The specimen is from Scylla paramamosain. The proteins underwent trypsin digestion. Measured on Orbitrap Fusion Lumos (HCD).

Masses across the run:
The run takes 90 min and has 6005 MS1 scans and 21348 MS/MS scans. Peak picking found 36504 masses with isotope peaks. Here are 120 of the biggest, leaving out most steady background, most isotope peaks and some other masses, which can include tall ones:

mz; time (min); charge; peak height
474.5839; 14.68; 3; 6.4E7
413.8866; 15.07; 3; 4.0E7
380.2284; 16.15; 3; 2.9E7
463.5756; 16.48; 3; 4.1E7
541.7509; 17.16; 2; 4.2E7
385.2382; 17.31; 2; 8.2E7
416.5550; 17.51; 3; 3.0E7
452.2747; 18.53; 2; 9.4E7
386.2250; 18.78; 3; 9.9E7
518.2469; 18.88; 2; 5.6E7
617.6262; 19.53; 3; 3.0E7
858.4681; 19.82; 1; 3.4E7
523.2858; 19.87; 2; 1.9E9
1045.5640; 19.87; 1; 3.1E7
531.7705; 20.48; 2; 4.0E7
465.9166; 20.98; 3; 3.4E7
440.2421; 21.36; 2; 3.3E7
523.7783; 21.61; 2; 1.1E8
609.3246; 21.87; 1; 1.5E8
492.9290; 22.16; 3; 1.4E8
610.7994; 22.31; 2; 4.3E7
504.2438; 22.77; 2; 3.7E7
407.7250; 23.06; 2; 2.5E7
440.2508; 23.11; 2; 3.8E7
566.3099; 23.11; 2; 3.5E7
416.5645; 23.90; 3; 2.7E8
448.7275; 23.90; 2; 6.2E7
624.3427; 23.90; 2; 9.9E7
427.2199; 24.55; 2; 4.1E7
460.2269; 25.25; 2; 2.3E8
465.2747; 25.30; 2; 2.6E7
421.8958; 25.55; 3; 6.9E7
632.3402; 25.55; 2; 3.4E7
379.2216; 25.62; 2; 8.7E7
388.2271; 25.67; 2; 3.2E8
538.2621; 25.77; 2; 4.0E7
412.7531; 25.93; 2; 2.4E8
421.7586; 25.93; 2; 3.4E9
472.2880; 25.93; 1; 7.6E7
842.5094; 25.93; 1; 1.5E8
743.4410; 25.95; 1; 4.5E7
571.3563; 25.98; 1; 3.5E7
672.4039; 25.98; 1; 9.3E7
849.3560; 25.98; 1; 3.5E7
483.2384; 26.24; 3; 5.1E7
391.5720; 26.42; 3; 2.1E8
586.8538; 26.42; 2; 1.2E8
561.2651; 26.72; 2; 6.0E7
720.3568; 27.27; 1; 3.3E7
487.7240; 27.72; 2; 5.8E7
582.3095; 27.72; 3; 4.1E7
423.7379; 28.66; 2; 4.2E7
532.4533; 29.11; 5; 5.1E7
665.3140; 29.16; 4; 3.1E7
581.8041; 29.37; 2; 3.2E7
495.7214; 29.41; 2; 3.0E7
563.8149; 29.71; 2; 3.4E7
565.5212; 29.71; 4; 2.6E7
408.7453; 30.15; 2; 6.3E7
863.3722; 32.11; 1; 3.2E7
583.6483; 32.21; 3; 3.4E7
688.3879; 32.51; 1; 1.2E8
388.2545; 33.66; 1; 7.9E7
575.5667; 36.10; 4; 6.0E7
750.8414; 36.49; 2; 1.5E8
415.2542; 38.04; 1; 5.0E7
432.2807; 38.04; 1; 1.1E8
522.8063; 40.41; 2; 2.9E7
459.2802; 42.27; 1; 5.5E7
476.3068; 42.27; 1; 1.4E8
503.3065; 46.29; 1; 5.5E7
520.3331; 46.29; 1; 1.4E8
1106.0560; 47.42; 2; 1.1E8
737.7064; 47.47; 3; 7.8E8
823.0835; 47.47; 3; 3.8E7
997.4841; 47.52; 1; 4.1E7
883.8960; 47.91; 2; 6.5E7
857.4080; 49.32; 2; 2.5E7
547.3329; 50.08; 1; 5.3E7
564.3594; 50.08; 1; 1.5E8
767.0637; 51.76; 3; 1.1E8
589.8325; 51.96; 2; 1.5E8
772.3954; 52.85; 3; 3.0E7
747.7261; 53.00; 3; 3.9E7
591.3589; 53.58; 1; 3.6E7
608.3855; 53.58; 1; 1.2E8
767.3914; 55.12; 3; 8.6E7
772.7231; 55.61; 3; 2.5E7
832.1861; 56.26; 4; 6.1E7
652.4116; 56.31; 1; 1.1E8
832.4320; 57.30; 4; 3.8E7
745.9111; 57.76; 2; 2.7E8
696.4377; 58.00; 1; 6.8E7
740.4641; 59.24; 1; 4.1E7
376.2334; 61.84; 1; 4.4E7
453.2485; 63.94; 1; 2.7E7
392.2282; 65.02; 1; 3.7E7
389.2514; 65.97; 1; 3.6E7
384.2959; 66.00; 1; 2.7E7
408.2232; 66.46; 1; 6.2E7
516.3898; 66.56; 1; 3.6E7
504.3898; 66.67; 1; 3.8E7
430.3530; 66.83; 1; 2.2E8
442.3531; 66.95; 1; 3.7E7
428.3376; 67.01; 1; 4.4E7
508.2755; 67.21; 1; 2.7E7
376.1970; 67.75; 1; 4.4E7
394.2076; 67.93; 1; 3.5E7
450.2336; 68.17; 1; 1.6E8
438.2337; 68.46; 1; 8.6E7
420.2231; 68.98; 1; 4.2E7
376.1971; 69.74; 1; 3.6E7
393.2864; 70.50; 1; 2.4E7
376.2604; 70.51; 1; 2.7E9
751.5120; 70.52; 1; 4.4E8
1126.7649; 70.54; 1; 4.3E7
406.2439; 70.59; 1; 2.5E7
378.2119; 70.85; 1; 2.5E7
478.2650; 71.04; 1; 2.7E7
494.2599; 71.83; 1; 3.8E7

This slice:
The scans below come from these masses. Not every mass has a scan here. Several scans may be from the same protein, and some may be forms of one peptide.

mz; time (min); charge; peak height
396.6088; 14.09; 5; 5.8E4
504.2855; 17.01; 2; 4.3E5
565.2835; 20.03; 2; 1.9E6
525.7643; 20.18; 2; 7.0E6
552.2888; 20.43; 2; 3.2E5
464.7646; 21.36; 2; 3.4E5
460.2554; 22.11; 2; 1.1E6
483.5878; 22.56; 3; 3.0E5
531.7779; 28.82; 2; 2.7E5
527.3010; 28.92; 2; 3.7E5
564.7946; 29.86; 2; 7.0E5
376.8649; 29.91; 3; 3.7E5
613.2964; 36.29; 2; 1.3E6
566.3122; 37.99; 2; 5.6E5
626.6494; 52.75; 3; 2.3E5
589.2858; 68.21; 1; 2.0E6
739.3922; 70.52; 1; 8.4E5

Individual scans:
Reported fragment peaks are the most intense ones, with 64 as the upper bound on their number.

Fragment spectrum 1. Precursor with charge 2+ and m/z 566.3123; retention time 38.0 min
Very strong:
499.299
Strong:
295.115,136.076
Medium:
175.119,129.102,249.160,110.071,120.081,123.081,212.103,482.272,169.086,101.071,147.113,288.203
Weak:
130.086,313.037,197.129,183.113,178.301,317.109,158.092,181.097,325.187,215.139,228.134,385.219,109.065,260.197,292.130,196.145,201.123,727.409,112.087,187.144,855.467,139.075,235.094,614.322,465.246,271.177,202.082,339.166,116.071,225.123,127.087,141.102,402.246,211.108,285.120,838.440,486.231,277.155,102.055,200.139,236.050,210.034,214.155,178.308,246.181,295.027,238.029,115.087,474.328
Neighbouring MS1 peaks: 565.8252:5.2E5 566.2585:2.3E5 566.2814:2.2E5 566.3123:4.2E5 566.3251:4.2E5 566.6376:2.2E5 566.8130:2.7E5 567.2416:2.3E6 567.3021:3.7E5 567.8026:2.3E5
Candidate peptides:
- LYQLDPNLR, probability 99%
Source protein: Sema domain-containing protein (O3P69_020211, A0AAW0TL19)
Fragment assignments: 499.299: y4; 136.076: imm Y; 175.119: y1; 249.160: a2; 212.103: int(PN); 482.272: y4-NH3; 101.071: imm Q; 288.203: y2; 158.092: y1-NH3; 325.187: int(PNL); 228.134: int(NL); 385.219: y3-NH3; 292.130: int(YQ); 727.409: y6; 112.087: imm R-NH3; 855.467: y7; 614.322: y5; 271.177: y2-NH3; 402.246: y3; 838.440: y7-NH3; 277.155: b2; 200.139: int(NL-CO)

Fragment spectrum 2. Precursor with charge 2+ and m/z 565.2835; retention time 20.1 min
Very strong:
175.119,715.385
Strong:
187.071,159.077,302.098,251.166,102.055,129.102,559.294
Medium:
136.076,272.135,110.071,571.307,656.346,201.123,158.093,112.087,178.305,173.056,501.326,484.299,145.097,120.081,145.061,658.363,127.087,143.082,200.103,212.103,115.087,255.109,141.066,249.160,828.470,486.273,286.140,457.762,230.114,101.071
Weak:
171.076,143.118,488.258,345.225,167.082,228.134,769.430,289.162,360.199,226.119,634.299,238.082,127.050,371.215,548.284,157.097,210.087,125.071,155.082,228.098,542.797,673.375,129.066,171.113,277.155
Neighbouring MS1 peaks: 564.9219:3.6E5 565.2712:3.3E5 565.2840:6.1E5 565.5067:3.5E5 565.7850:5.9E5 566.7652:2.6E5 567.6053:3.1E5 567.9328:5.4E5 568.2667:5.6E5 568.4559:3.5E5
Candidate peptides:
- DADIGVAQANR, probability 99%
Source protein: Band 7 domain-containing protein (O3P69_015469, A0AAW0T799)
Fragment assignments: 175.119: y1; 715.385: y7; 187.071: b2; 159.077: a2; 302.098: b3; 129.102: int(GV-CO); 559.294: y5; 272.135: y2-NH3; 158.093: y1-NH3; 112.087: imm R-NH3; 658.363: y6; 200.103: int(AQ); 828.470: y8; 286.140: int(DIG); 101.071: imm Q; 143.118: int(IG-CO); 488.258: y4; 228.134: int(GVA); 289.162: y2; 360.199: y3; 157.097: int(GV); 171.113: int(IG)

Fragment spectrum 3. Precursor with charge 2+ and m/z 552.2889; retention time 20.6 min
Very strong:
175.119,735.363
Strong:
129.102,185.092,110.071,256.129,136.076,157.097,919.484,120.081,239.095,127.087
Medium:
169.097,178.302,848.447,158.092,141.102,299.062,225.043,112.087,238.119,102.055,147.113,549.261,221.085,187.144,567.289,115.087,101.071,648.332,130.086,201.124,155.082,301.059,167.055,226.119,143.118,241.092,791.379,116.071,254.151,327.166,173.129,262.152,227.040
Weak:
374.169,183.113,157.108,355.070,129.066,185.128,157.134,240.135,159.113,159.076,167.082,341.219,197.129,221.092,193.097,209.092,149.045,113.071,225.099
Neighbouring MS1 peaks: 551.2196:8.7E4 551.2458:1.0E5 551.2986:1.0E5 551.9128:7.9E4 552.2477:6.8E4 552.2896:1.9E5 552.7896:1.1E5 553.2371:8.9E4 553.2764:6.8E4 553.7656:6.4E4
Candidate peptides:
- SPAISVSASER, probability 99%
Source protein: Sema domain-containing protein (O3P69_020211, A0AAW0TL19)
Fragment assignments: 175.119: y1; 735.363: y7; 185.092: b2; 256.129: b3; 157.097: a2; 919.484: y9; 848.447: y8; 158.092: y1-NH3; 112.087: imm R-NH3; 238.119: b3-H2O; 102.055: imm E; 549.261: y5; 648.332: y6; 374.169: y3-NH3; 157.108: y1-H2O; 167.082: b2-H2O

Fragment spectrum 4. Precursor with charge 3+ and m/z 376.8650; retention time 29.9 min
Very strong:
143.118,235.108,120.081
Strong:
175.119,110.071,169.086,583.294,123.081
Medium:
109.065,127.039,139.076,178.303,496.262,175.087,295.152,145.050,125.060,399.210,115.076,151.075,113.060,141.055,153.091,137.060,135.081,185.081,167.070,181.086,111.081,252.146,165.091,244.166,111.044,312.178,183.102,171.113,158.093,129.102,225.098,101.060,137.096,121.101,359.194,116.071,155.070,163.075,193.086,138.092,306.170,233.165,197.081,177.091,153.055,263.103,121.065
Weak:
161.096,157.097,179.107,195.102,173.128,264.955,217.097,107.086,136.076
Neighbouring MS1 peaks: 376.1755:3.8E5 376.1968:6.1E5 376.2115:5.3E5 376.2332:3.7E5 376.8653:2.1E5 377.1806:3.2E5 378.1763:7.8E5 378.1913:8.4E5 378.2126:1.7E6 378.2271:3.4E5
Candidate peptides:
- GLDFISPSHR, probability 99%
Source protein: Sema domain-containing protein (O3P69_020211, A0AAW0TL19)
Fragment assignments: 143.118: a2; 120.081: imm F; 175.119: y1; 110.071: imm H; 583.294: y5; 496.262: y4; 295.152: y2-NH3; 399.210: y3; 312.178: y2; 171.113: b2; 158.093: y1-NH3

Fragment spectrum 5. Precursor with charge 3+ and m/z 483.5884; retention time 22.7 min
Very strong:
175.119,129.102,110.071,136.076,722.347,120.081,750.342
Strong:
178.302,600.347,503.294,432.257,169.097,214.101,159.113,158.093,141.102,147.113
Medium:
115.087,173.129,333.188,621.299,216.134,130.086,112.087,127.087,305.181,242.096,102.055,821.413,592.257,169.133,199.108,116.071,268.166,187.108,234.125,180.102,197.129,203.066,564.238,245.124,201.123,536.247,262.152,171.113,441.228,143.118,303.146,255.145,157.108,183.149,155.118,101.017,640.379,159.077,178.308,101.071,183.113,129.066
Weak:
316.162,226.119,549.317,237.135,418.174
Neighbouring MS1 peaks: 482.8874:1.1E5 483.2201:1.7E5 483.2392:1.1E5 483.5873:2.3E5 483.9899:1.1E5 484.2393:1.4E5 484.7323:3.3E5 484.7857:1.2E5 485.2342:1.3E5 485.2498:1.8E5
Candidate peptides:
- SVYRDEVPAVASR, probability 99%
Source protein: Sema domain-containing protein (O3P69_020211, A0AAW0TL19)
Fragment assignments: 175.119: y1; 136.076: imm Y; 722.347: a6; 750.342: b6; 600.347: y6; 503.294: y5; 432.257: y4; 169.097: b2-H2O; 159.113: a2; 158.093: y1-NH3; 333.188: y3; 621.299: b5; 112.087: imm R-NH3; 102.055: imm E; 268.166: int(VPA); 187.108: b2; 564.238: int(YRDE); 245.124: y2-NH3; 262.152: y2; 157.108: y1-H2O; 316.162: y3-NH3

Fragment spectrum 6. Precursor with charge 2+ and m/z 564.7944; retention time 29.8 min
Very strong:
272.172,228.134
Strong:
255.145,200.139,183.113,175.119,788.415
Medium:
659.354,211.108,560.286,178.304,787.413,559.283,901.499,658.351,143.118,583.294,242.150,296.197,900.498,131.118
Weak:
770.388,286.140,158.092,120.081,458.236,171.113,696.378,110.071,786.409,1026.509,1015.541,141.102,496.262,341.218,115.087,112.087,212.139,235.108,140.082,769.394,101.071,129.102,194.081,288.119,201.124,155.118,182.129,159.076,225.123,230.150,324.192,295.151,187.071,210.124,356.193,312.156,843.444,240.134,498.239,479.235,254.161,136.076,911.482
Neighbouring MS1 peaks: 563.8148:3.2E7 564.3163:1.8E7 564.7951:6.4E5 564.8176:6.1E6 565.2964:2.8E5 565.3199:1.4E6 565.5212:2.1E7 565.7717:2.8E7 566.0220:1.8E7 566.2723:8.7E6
Same neutral mass as scan 4, at another charge and at about the same time. Shared peaks include scan 4's b2, y1, y4 and y5.
Candidate peptides:
- GLDFISPSHR, probability 99%
Source protein: Sema domain-containing protein (O3P69_020211, A0AAW0TL19)
Fragment assignments: 175.119: y1; 143.118: a2; 583.294: y5; 286.140: b3; 158.092: y1-NH3; 120.081: imm F; 171.113: b2; 696.378: y6; 110.071: imm H; 496.262: y4; 112.087: imm R-NH3; 295.151: y2-NH3; 843.444: y7; 479.235: y4-NH3
Likely interfering peptide: LNIQVTGEPR (2+, m/z 563.81): 228.134: b2; 272.172: y2; 341.218: b3; 458.236: y4; 559.283: y5; 658.351: y6; 786.409: y7

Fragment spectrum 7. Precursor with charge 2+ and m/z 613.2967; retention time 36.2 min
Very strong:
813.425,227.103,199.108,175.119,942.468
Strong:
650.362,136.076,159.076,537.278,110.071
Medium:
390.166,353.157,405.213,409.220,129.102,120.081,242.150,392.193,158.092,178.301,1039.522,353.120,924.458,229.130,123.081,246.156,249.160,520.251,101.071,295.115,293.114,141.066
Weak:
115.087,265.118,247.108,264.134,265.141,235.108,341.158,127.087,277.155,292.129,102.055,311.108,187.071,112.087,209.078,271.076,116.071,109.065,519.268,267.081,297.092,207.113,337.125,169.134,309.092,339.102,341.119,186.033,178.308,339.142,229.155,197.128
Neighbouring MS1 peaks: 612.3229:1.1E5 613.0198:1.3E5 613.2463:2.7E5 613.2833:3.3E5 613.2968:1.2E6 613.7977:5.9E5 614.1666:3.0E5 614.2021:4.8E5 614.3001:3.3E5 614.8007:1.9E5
Candidate peptides:
- DAPEYLQYAR, probability 99%
Source protein: Uncharacterized protein (O3P69_014359, A0AAW0TDI3)
Fragment assignments: 813.425: y6; 227.103: int(PE); 199.108: int(PE-CO); 175.119: y1; 942.468: y7; 650.362: y5; 136.076: imm Y; 159.076: a2; 537.278: y4; 390.166: int(PEY); 405.213: int(YLQ); 409.220: y3; 242.150: int(LQ); 392.193: y3-NH3; 158.092: y1-NH3; 1039.522: y8; 924.458: y7-H2O; 229.130: y2-NH3; 246.156: y2; 249.160: int(YL-CO); 520.251: y4-NH3; 101.071: imm Q; 293.114: int(EY); 265.118: int(EY-CO); 264.134: int(QY-CO); 235.108: int(YA); 277.155: int(YL); 292.129: int(QY); 102.055: imm E; 187.071: b2; 112.087: imm R-NH3; 519.268: y4-H2O; 207.113: int(YA-CO)

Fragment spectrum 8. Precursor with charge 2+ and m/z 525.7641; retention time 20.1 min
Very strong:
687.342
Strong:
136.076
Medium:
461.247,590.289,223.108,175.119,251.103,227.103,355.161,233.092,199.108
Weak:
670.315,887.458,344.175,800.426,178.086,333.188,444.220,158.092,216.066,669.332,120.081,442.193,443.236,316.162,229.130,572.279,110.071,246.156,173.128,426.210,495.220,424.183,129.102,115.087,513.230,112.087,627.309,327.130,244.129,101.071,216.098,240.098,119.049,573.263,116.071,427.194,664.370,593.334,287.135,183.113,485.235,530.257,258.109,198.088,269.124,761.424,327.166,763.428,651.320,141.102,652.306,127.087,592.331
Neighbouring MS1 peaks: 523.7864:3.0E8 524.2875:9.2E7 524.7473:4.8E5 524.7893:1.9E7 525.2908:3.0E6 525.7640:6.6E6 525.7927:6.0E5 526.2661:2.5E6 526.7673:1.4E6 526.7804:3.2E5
Candidate peptides:
- YSIPEQSAR, probability 99%
Source protein: Uncharacterized protein (O3P69_014359, A0AAW0TDI3)
Fragment assignments: 687.342: y6; 136.076: imm Y; 223.108: a2; 175.119: y1; 251.103: b2; 227.103: int(PE); 355.161: int(PEQ); 233.092: b2-H2O; 199.108: int(PE-CO); 670.315: y6-NH3; 887.458: y8; 344.175: y6++; 800.426: y7; 333.188: y3; 444.220: y4-NH3; 158.092: y1-NH3; 669.332: y6-H2O; 442.193: int(PEQS); 443.236: y4-H2O; 316.162: y3-NH3; 229.130: y2-NH3; 246.156: y2; 513.230: int(PEQSA); 112.087: imm R-NH3; 101.071: imm Q; 216.098: int(QS); 240.098: int(EQ-H2O); 573.263: y5-NH3; 287.135: y5-NH3++; 258.109: int(EQ); 198.088: int(QS-H2O)

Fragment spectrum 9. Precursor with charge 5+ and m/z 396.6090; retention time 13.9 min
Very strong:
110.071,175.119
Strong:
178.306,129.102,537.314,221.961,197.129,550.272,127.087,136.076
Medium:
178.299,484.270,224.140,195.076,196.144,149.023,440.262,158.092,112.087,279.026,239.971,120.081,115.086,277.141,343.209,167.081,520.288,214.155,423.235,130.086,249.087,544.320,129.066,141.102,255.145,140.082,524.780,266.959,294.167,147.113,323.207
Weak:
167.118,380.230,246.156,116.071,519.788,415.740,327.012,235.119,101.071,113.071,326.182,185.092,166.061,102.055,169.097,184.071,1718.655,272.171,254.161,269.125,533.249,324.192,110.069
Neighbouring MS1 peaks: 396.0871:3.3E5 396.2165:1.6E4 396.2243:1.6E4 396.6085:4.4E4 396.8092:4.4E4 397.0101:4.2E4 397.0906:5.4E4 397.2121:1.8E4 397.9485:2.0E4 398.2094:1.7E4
Candidate peptides:
- QLVQM(+15.99)NNPAHHRPPPAR, probability 99%
Source protein: non-specific serine/threonine protein kinase (O3P69_016010, A0AAW0T9T1)
Fragment assignments: 110.071: imm H; 175.119: y1; 537.314: y5; 484.270: y8++; 224.140: b2-H2O; 440.262: y4; 158.092: y1-NH3; 112.087: imm R-NH3; 343.209: y3; 520.288: y5-NH3; 214.155: a2; 423.235: y4-NH3; 323.207: b3-H2O; 246.156: y2; 519.788: y9++; 415.740: y7++; 101.071: a1; 326.182: y3-NH3; 324.192: b3-NH3

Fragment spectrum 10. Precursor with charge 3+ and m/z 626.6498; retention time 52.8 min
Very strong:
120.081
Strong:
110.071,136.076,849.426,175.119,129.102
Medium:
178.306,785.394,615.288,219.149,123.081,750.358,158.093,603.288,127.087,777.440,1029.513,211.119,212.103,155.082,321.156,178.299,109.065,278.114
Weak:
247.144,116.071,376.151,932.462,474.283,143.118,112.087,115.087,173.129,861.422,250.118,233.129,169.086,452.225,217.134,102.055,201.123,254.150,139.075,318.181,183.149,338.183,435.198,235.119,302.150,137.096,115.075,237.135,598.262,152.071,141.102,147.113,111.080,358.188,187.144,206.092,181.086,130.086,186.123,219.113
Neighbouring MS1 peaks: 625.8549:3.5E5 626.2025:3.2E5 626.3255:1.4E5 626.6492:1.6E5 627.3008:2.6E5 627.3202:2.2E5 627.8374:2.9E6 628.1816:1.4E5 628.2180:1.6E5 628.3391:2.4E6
Candidate peptides:
- VFARPYDPFGIYNYR, probability 99%
Source protein: Uncharacterized protein (O3P69_014359, A0AAW0TDI3)
Fragment assignments: 120.081: imm F; 136.076: imm Y; 849.426: b7; 175.119: y1; 785.394: y6; 615.288: y4; 219.149: a2; 158.093: y1-NH3; 1029.513: y8; 321.156: y2-NH3; 278.114: int(YN); 247.144: b2; 376.151: int(PYD); 932.462: y7; 474.283: b4; 112.087: imm R-NH3; 250.118: int(YN-CO); 452.225: y3; 318.181: b3; 338.183: y2; 435.198: y3-NH3; 302.150: int(PFG); 598.262: y4-NH3; 219.113: int(FA)

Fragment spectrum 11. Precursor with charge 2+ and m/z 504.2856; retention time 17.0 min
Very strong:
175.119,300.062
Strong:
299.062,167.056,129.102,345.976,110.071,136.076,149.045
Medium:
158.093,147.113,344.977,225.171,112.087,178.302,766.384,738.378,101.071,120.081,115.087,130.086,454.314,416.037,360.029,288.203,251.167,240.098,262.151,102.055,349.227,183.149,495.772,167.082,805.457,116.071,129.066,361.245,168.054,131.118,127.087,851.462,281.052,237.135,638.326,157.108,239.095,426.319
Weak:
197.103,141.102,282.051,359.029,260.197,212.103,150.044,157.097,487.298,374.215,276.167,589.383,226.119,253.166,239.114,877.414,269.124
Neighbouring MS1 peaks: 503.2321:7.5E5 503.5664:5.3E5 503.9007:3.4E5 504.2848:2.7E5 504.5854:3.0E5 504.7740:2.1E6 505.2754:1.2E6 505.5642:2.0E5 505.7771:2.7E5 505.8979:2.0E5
Candidate peptides:
- RIAIYSER, probability 98%
Source protein: Uncharacterized protein (O3P69_014359, A0AAW0TDI3)
Fragment assignments: 175.119: y1; 136.076: imm Y; 158.093: y1-NH3; 112.087: imm R-NH3; 738.378: y6; 454.314: b4; 102.055: imm E; 495.772: prec-NH3++; 851.462: y7; 157.108: y1-H2O; 426.319: a4; 253.166: b2-NH3

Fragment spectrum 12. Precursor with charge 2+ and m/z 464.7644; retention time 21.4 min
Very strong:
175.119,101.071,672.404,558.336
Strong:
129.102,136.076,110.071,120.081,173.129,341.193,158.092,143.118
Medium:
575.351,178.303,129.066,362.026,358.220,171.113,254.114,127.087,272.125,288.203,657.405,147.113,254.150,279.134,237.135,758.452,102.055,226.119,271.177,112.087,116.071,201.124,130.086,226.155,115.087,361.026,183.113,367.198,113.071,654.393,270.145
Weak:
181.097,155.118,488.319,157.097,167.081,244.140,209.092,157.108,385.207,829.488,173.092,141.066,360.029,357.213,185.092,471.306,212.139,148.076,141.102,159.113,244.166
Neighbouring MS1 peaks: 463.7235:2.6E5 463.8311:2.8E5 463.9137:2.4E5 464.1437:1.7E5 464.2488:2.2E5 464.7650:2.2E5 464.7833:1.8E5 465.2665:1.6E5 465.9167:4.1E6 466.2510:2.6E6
Candidate peptides:
- GAQPSSILR, probability 95%
Source protein: non-specific serine/threonine protein kinase (O3P69_016010, A0AAW0T9T1)
Fragment assignments: 175.119: y1; 101.071: a2; 672.404: y6; 158.092: y1-NH3; 575.351: y5; 129.066: b2; 254.114: int(PSS-H2O); 272.125: int(PSS); 288.203: y2; 271.177: y2-NH3; 112.087: imm R-NH3; 654.393: y6-H2O; 488.319: y4; 157.108: y1-H2O; 385.207: int(PSSI)

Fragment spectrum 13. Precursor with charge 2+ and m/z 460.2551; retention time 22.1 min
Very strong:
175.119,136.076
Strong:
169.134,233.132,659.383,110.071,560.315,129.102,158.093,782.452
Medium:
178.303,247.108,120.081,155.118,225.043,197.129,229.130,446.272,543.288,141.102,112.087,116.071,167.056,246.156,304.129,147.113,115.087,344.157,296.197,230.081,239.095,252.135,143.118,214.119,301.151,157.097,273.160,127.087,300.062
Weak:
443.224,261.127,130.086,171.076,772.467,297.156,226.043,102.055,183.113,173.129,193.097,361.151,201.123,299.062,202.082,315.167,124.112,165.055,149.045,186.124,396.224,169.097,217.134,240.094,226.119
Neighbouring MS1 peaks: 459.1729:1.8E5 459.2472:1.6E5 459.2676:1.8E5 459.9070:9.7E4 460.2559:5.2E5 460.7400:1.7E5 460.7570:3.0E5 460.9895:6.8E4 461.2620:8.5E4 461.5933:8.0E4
Candidate peptides:
- M(+15.99)LVNSLAR, probability 99%
Source protein: Sema domain-containing protein (O3P69_020211, A0AAW0TL19)
Fragment assignments: 175.119: y1; 233.132: a2; 659.383: y6; 560.315: y5; 158.093: y1-NH3; 197.129: b2-CH4SO; 229.130: y2-NH3; 446.272: y4; 543.288: y5-NH3; 112.087: imm R-NH3; 246.156: y2; 296.197: b3-CH4SO; 301.151: int(VNS); 261.127: b2; 772.467: y7; 297.156: int(NSL-H2O); 315.167: int(NSL)

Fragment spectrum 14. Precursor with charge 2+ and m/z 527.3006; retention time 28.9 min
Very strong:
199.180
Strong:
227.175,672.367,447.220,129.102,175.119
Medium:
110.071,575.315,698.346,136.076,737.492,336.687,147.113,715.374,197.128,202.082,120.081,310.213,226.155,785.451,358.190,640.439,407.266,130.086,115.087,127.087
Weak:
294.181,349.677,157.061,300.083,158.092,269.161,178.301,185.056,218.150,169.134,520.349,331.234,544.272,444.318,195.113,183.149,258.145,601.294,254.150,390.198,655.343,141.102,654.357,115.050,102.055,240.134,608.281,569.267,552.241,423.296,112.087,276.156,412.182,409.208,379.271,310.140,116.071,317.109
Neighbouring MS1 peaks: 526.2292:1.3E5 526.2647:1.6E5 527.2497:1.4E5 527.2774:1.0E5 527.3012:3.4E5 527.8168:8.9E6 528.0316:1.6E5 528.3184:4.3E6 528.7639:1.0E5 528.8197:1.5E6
Candidate peptides:
- SNDPPVILAK, probability 90%
Source protein: Protein disulfide-isomerase (O3P69_001860, A0AAW0V432)
Fragment assignments: 129.102: y1-H2O; 737.492: y7; 147.113: y1; 202.082: b2; 640.439: y6; 130.086: y1-NH3; 300.083: b3-NH3; 185.056: b2-NH3; 218.150: y2; 331.234: y3; 444.318: y4; 317.109: b3

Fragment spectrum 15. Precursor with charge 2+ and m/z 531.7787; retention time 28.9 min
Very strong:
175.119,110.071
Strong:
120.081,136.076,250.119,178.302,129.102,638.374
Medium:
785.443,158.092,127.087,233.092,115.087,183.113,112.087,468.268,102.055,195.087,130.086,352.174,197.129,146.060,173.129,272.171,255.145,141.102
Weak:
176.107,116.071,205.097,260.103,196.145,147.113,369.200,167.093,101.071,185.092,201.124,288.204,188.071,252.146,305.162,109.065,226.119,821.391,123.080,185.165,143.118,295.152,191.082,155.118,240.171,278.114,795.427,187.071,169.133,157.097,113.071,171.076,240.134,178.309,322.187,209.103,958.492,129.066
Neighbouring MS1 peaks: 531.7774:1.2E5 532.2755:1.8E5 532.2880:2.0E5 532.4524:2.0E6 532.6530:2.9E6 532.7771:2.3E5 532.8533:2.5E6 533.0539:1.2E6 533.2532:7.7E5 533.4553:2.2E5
Candidate peptides:
- NYFGLVGHR, probability 99%
Source protein: Protein disulfide-isomerase (O3P69_001860, A0AAW0V432)
Fragment assignments: 175.119: y1; 110.071: imm H; 120.081: imm F; 136.076: imm Y; 250.119: a2; 129.102: int(VG-CO); 638.374: y6; 785.443: y7; 158.092: y1-NH3; 112.087: imm R-NH3; 468.268: y4; 195.087: int(GH); 352.174: y3-NH3; 205.097: int(FG); 260.103: b2-H2O; 369.200: y3; 167.093: int(GH-CO); 295.152: y2-NH3; 278.114: b2; 157.097: int(VG)

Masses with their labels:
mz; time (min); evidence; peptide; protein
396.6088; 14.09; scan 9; QLVQM(+15.99)NNPAHHRPPPAR; non-specific serine/threonine protein kinase (A0AAW0T9T1)
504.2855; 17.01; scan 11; RIAIYSER; Uncharacterized protein (A0AAW0TDI3)
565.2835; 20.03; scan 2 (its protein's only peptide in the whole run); DADIGVAQANR; Band 7 domain-containing protein (A0AAW0T799) (rests on one peptide)
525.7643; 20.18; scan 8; YSIPEQSAR; Uncharacterized protein (A0AAW0TDI3)
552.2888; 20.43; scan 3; SPAISVSASER; Sema domain-containing protein (A0AAW0TL19)
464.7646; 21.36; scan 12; GAQPSSILR; non-specific serine/threonine protein kinase (A0AAW0T9T1)
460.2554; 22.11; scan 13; M(+15.99)LVNSLAR; Sema domain-containing protein (A0AAW0TL19)
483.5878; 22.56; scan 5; SVYRDEVPAVASR; Sema domain-containing protein (A0AAW0TL19)
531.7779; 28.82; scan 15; NYFGLVGHR; Protein disulfide-isomerase (A0AAW0V432)
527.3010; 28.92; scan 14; SNDPPVILAK; Protein disulfide-isomerase (A0AAW0V432)
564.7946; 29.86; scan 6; GLDFISPSHR; Sema domain-containing protein (A0AAW0TL19)
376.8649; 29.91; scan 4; GLDFISPSHR; Sema domain-containing protein (A0AAW0TL19)
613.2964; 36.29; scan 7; DAPEYLQYAR; Uncharacterized protein (A0AAW0TDI3)
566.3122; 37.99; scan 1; LYQLDPNLR; Sema domain-containing protein (A0AAW0TL19)
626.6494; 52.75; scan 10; VFARPYDPFGIYNYR; Uncharacterized protein (A0AAW0TDI3)
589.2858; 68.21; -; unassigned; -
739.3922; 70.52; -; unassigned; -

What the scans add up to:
- Scans 1, 3, 4, 5, 6 and 13: 5 peptides of Sema domain-containing protein (O3P69_020211, A0AAW0TL19). These scans cover residues 136-144, 260-272, 293-300, 444-453 and 1191-1201 of its 2011 residues.
- Scans 7, 8, 10 and 11: 4 peptides of Uncharacterized protein (O3P69_014359, A0AAW0TDI3). These scans cover residues 64-72, 572-579, 746-760 and 779-788 of its 971 residues.
- Scans 9 and 12: 2 peptides of non-specific serine/threonine protein kinase (O3P69_016010, A0AAW0T9T1). These scans cover residues 364-372 and 722-738 of its 811 residues.
- Scans 14 and 15: 2 peptides of Protein disulfide-isomerase (O3P69_001860, A0AAW0V432). These scans cover residues 68-77 and 231-239 of its 483 residues.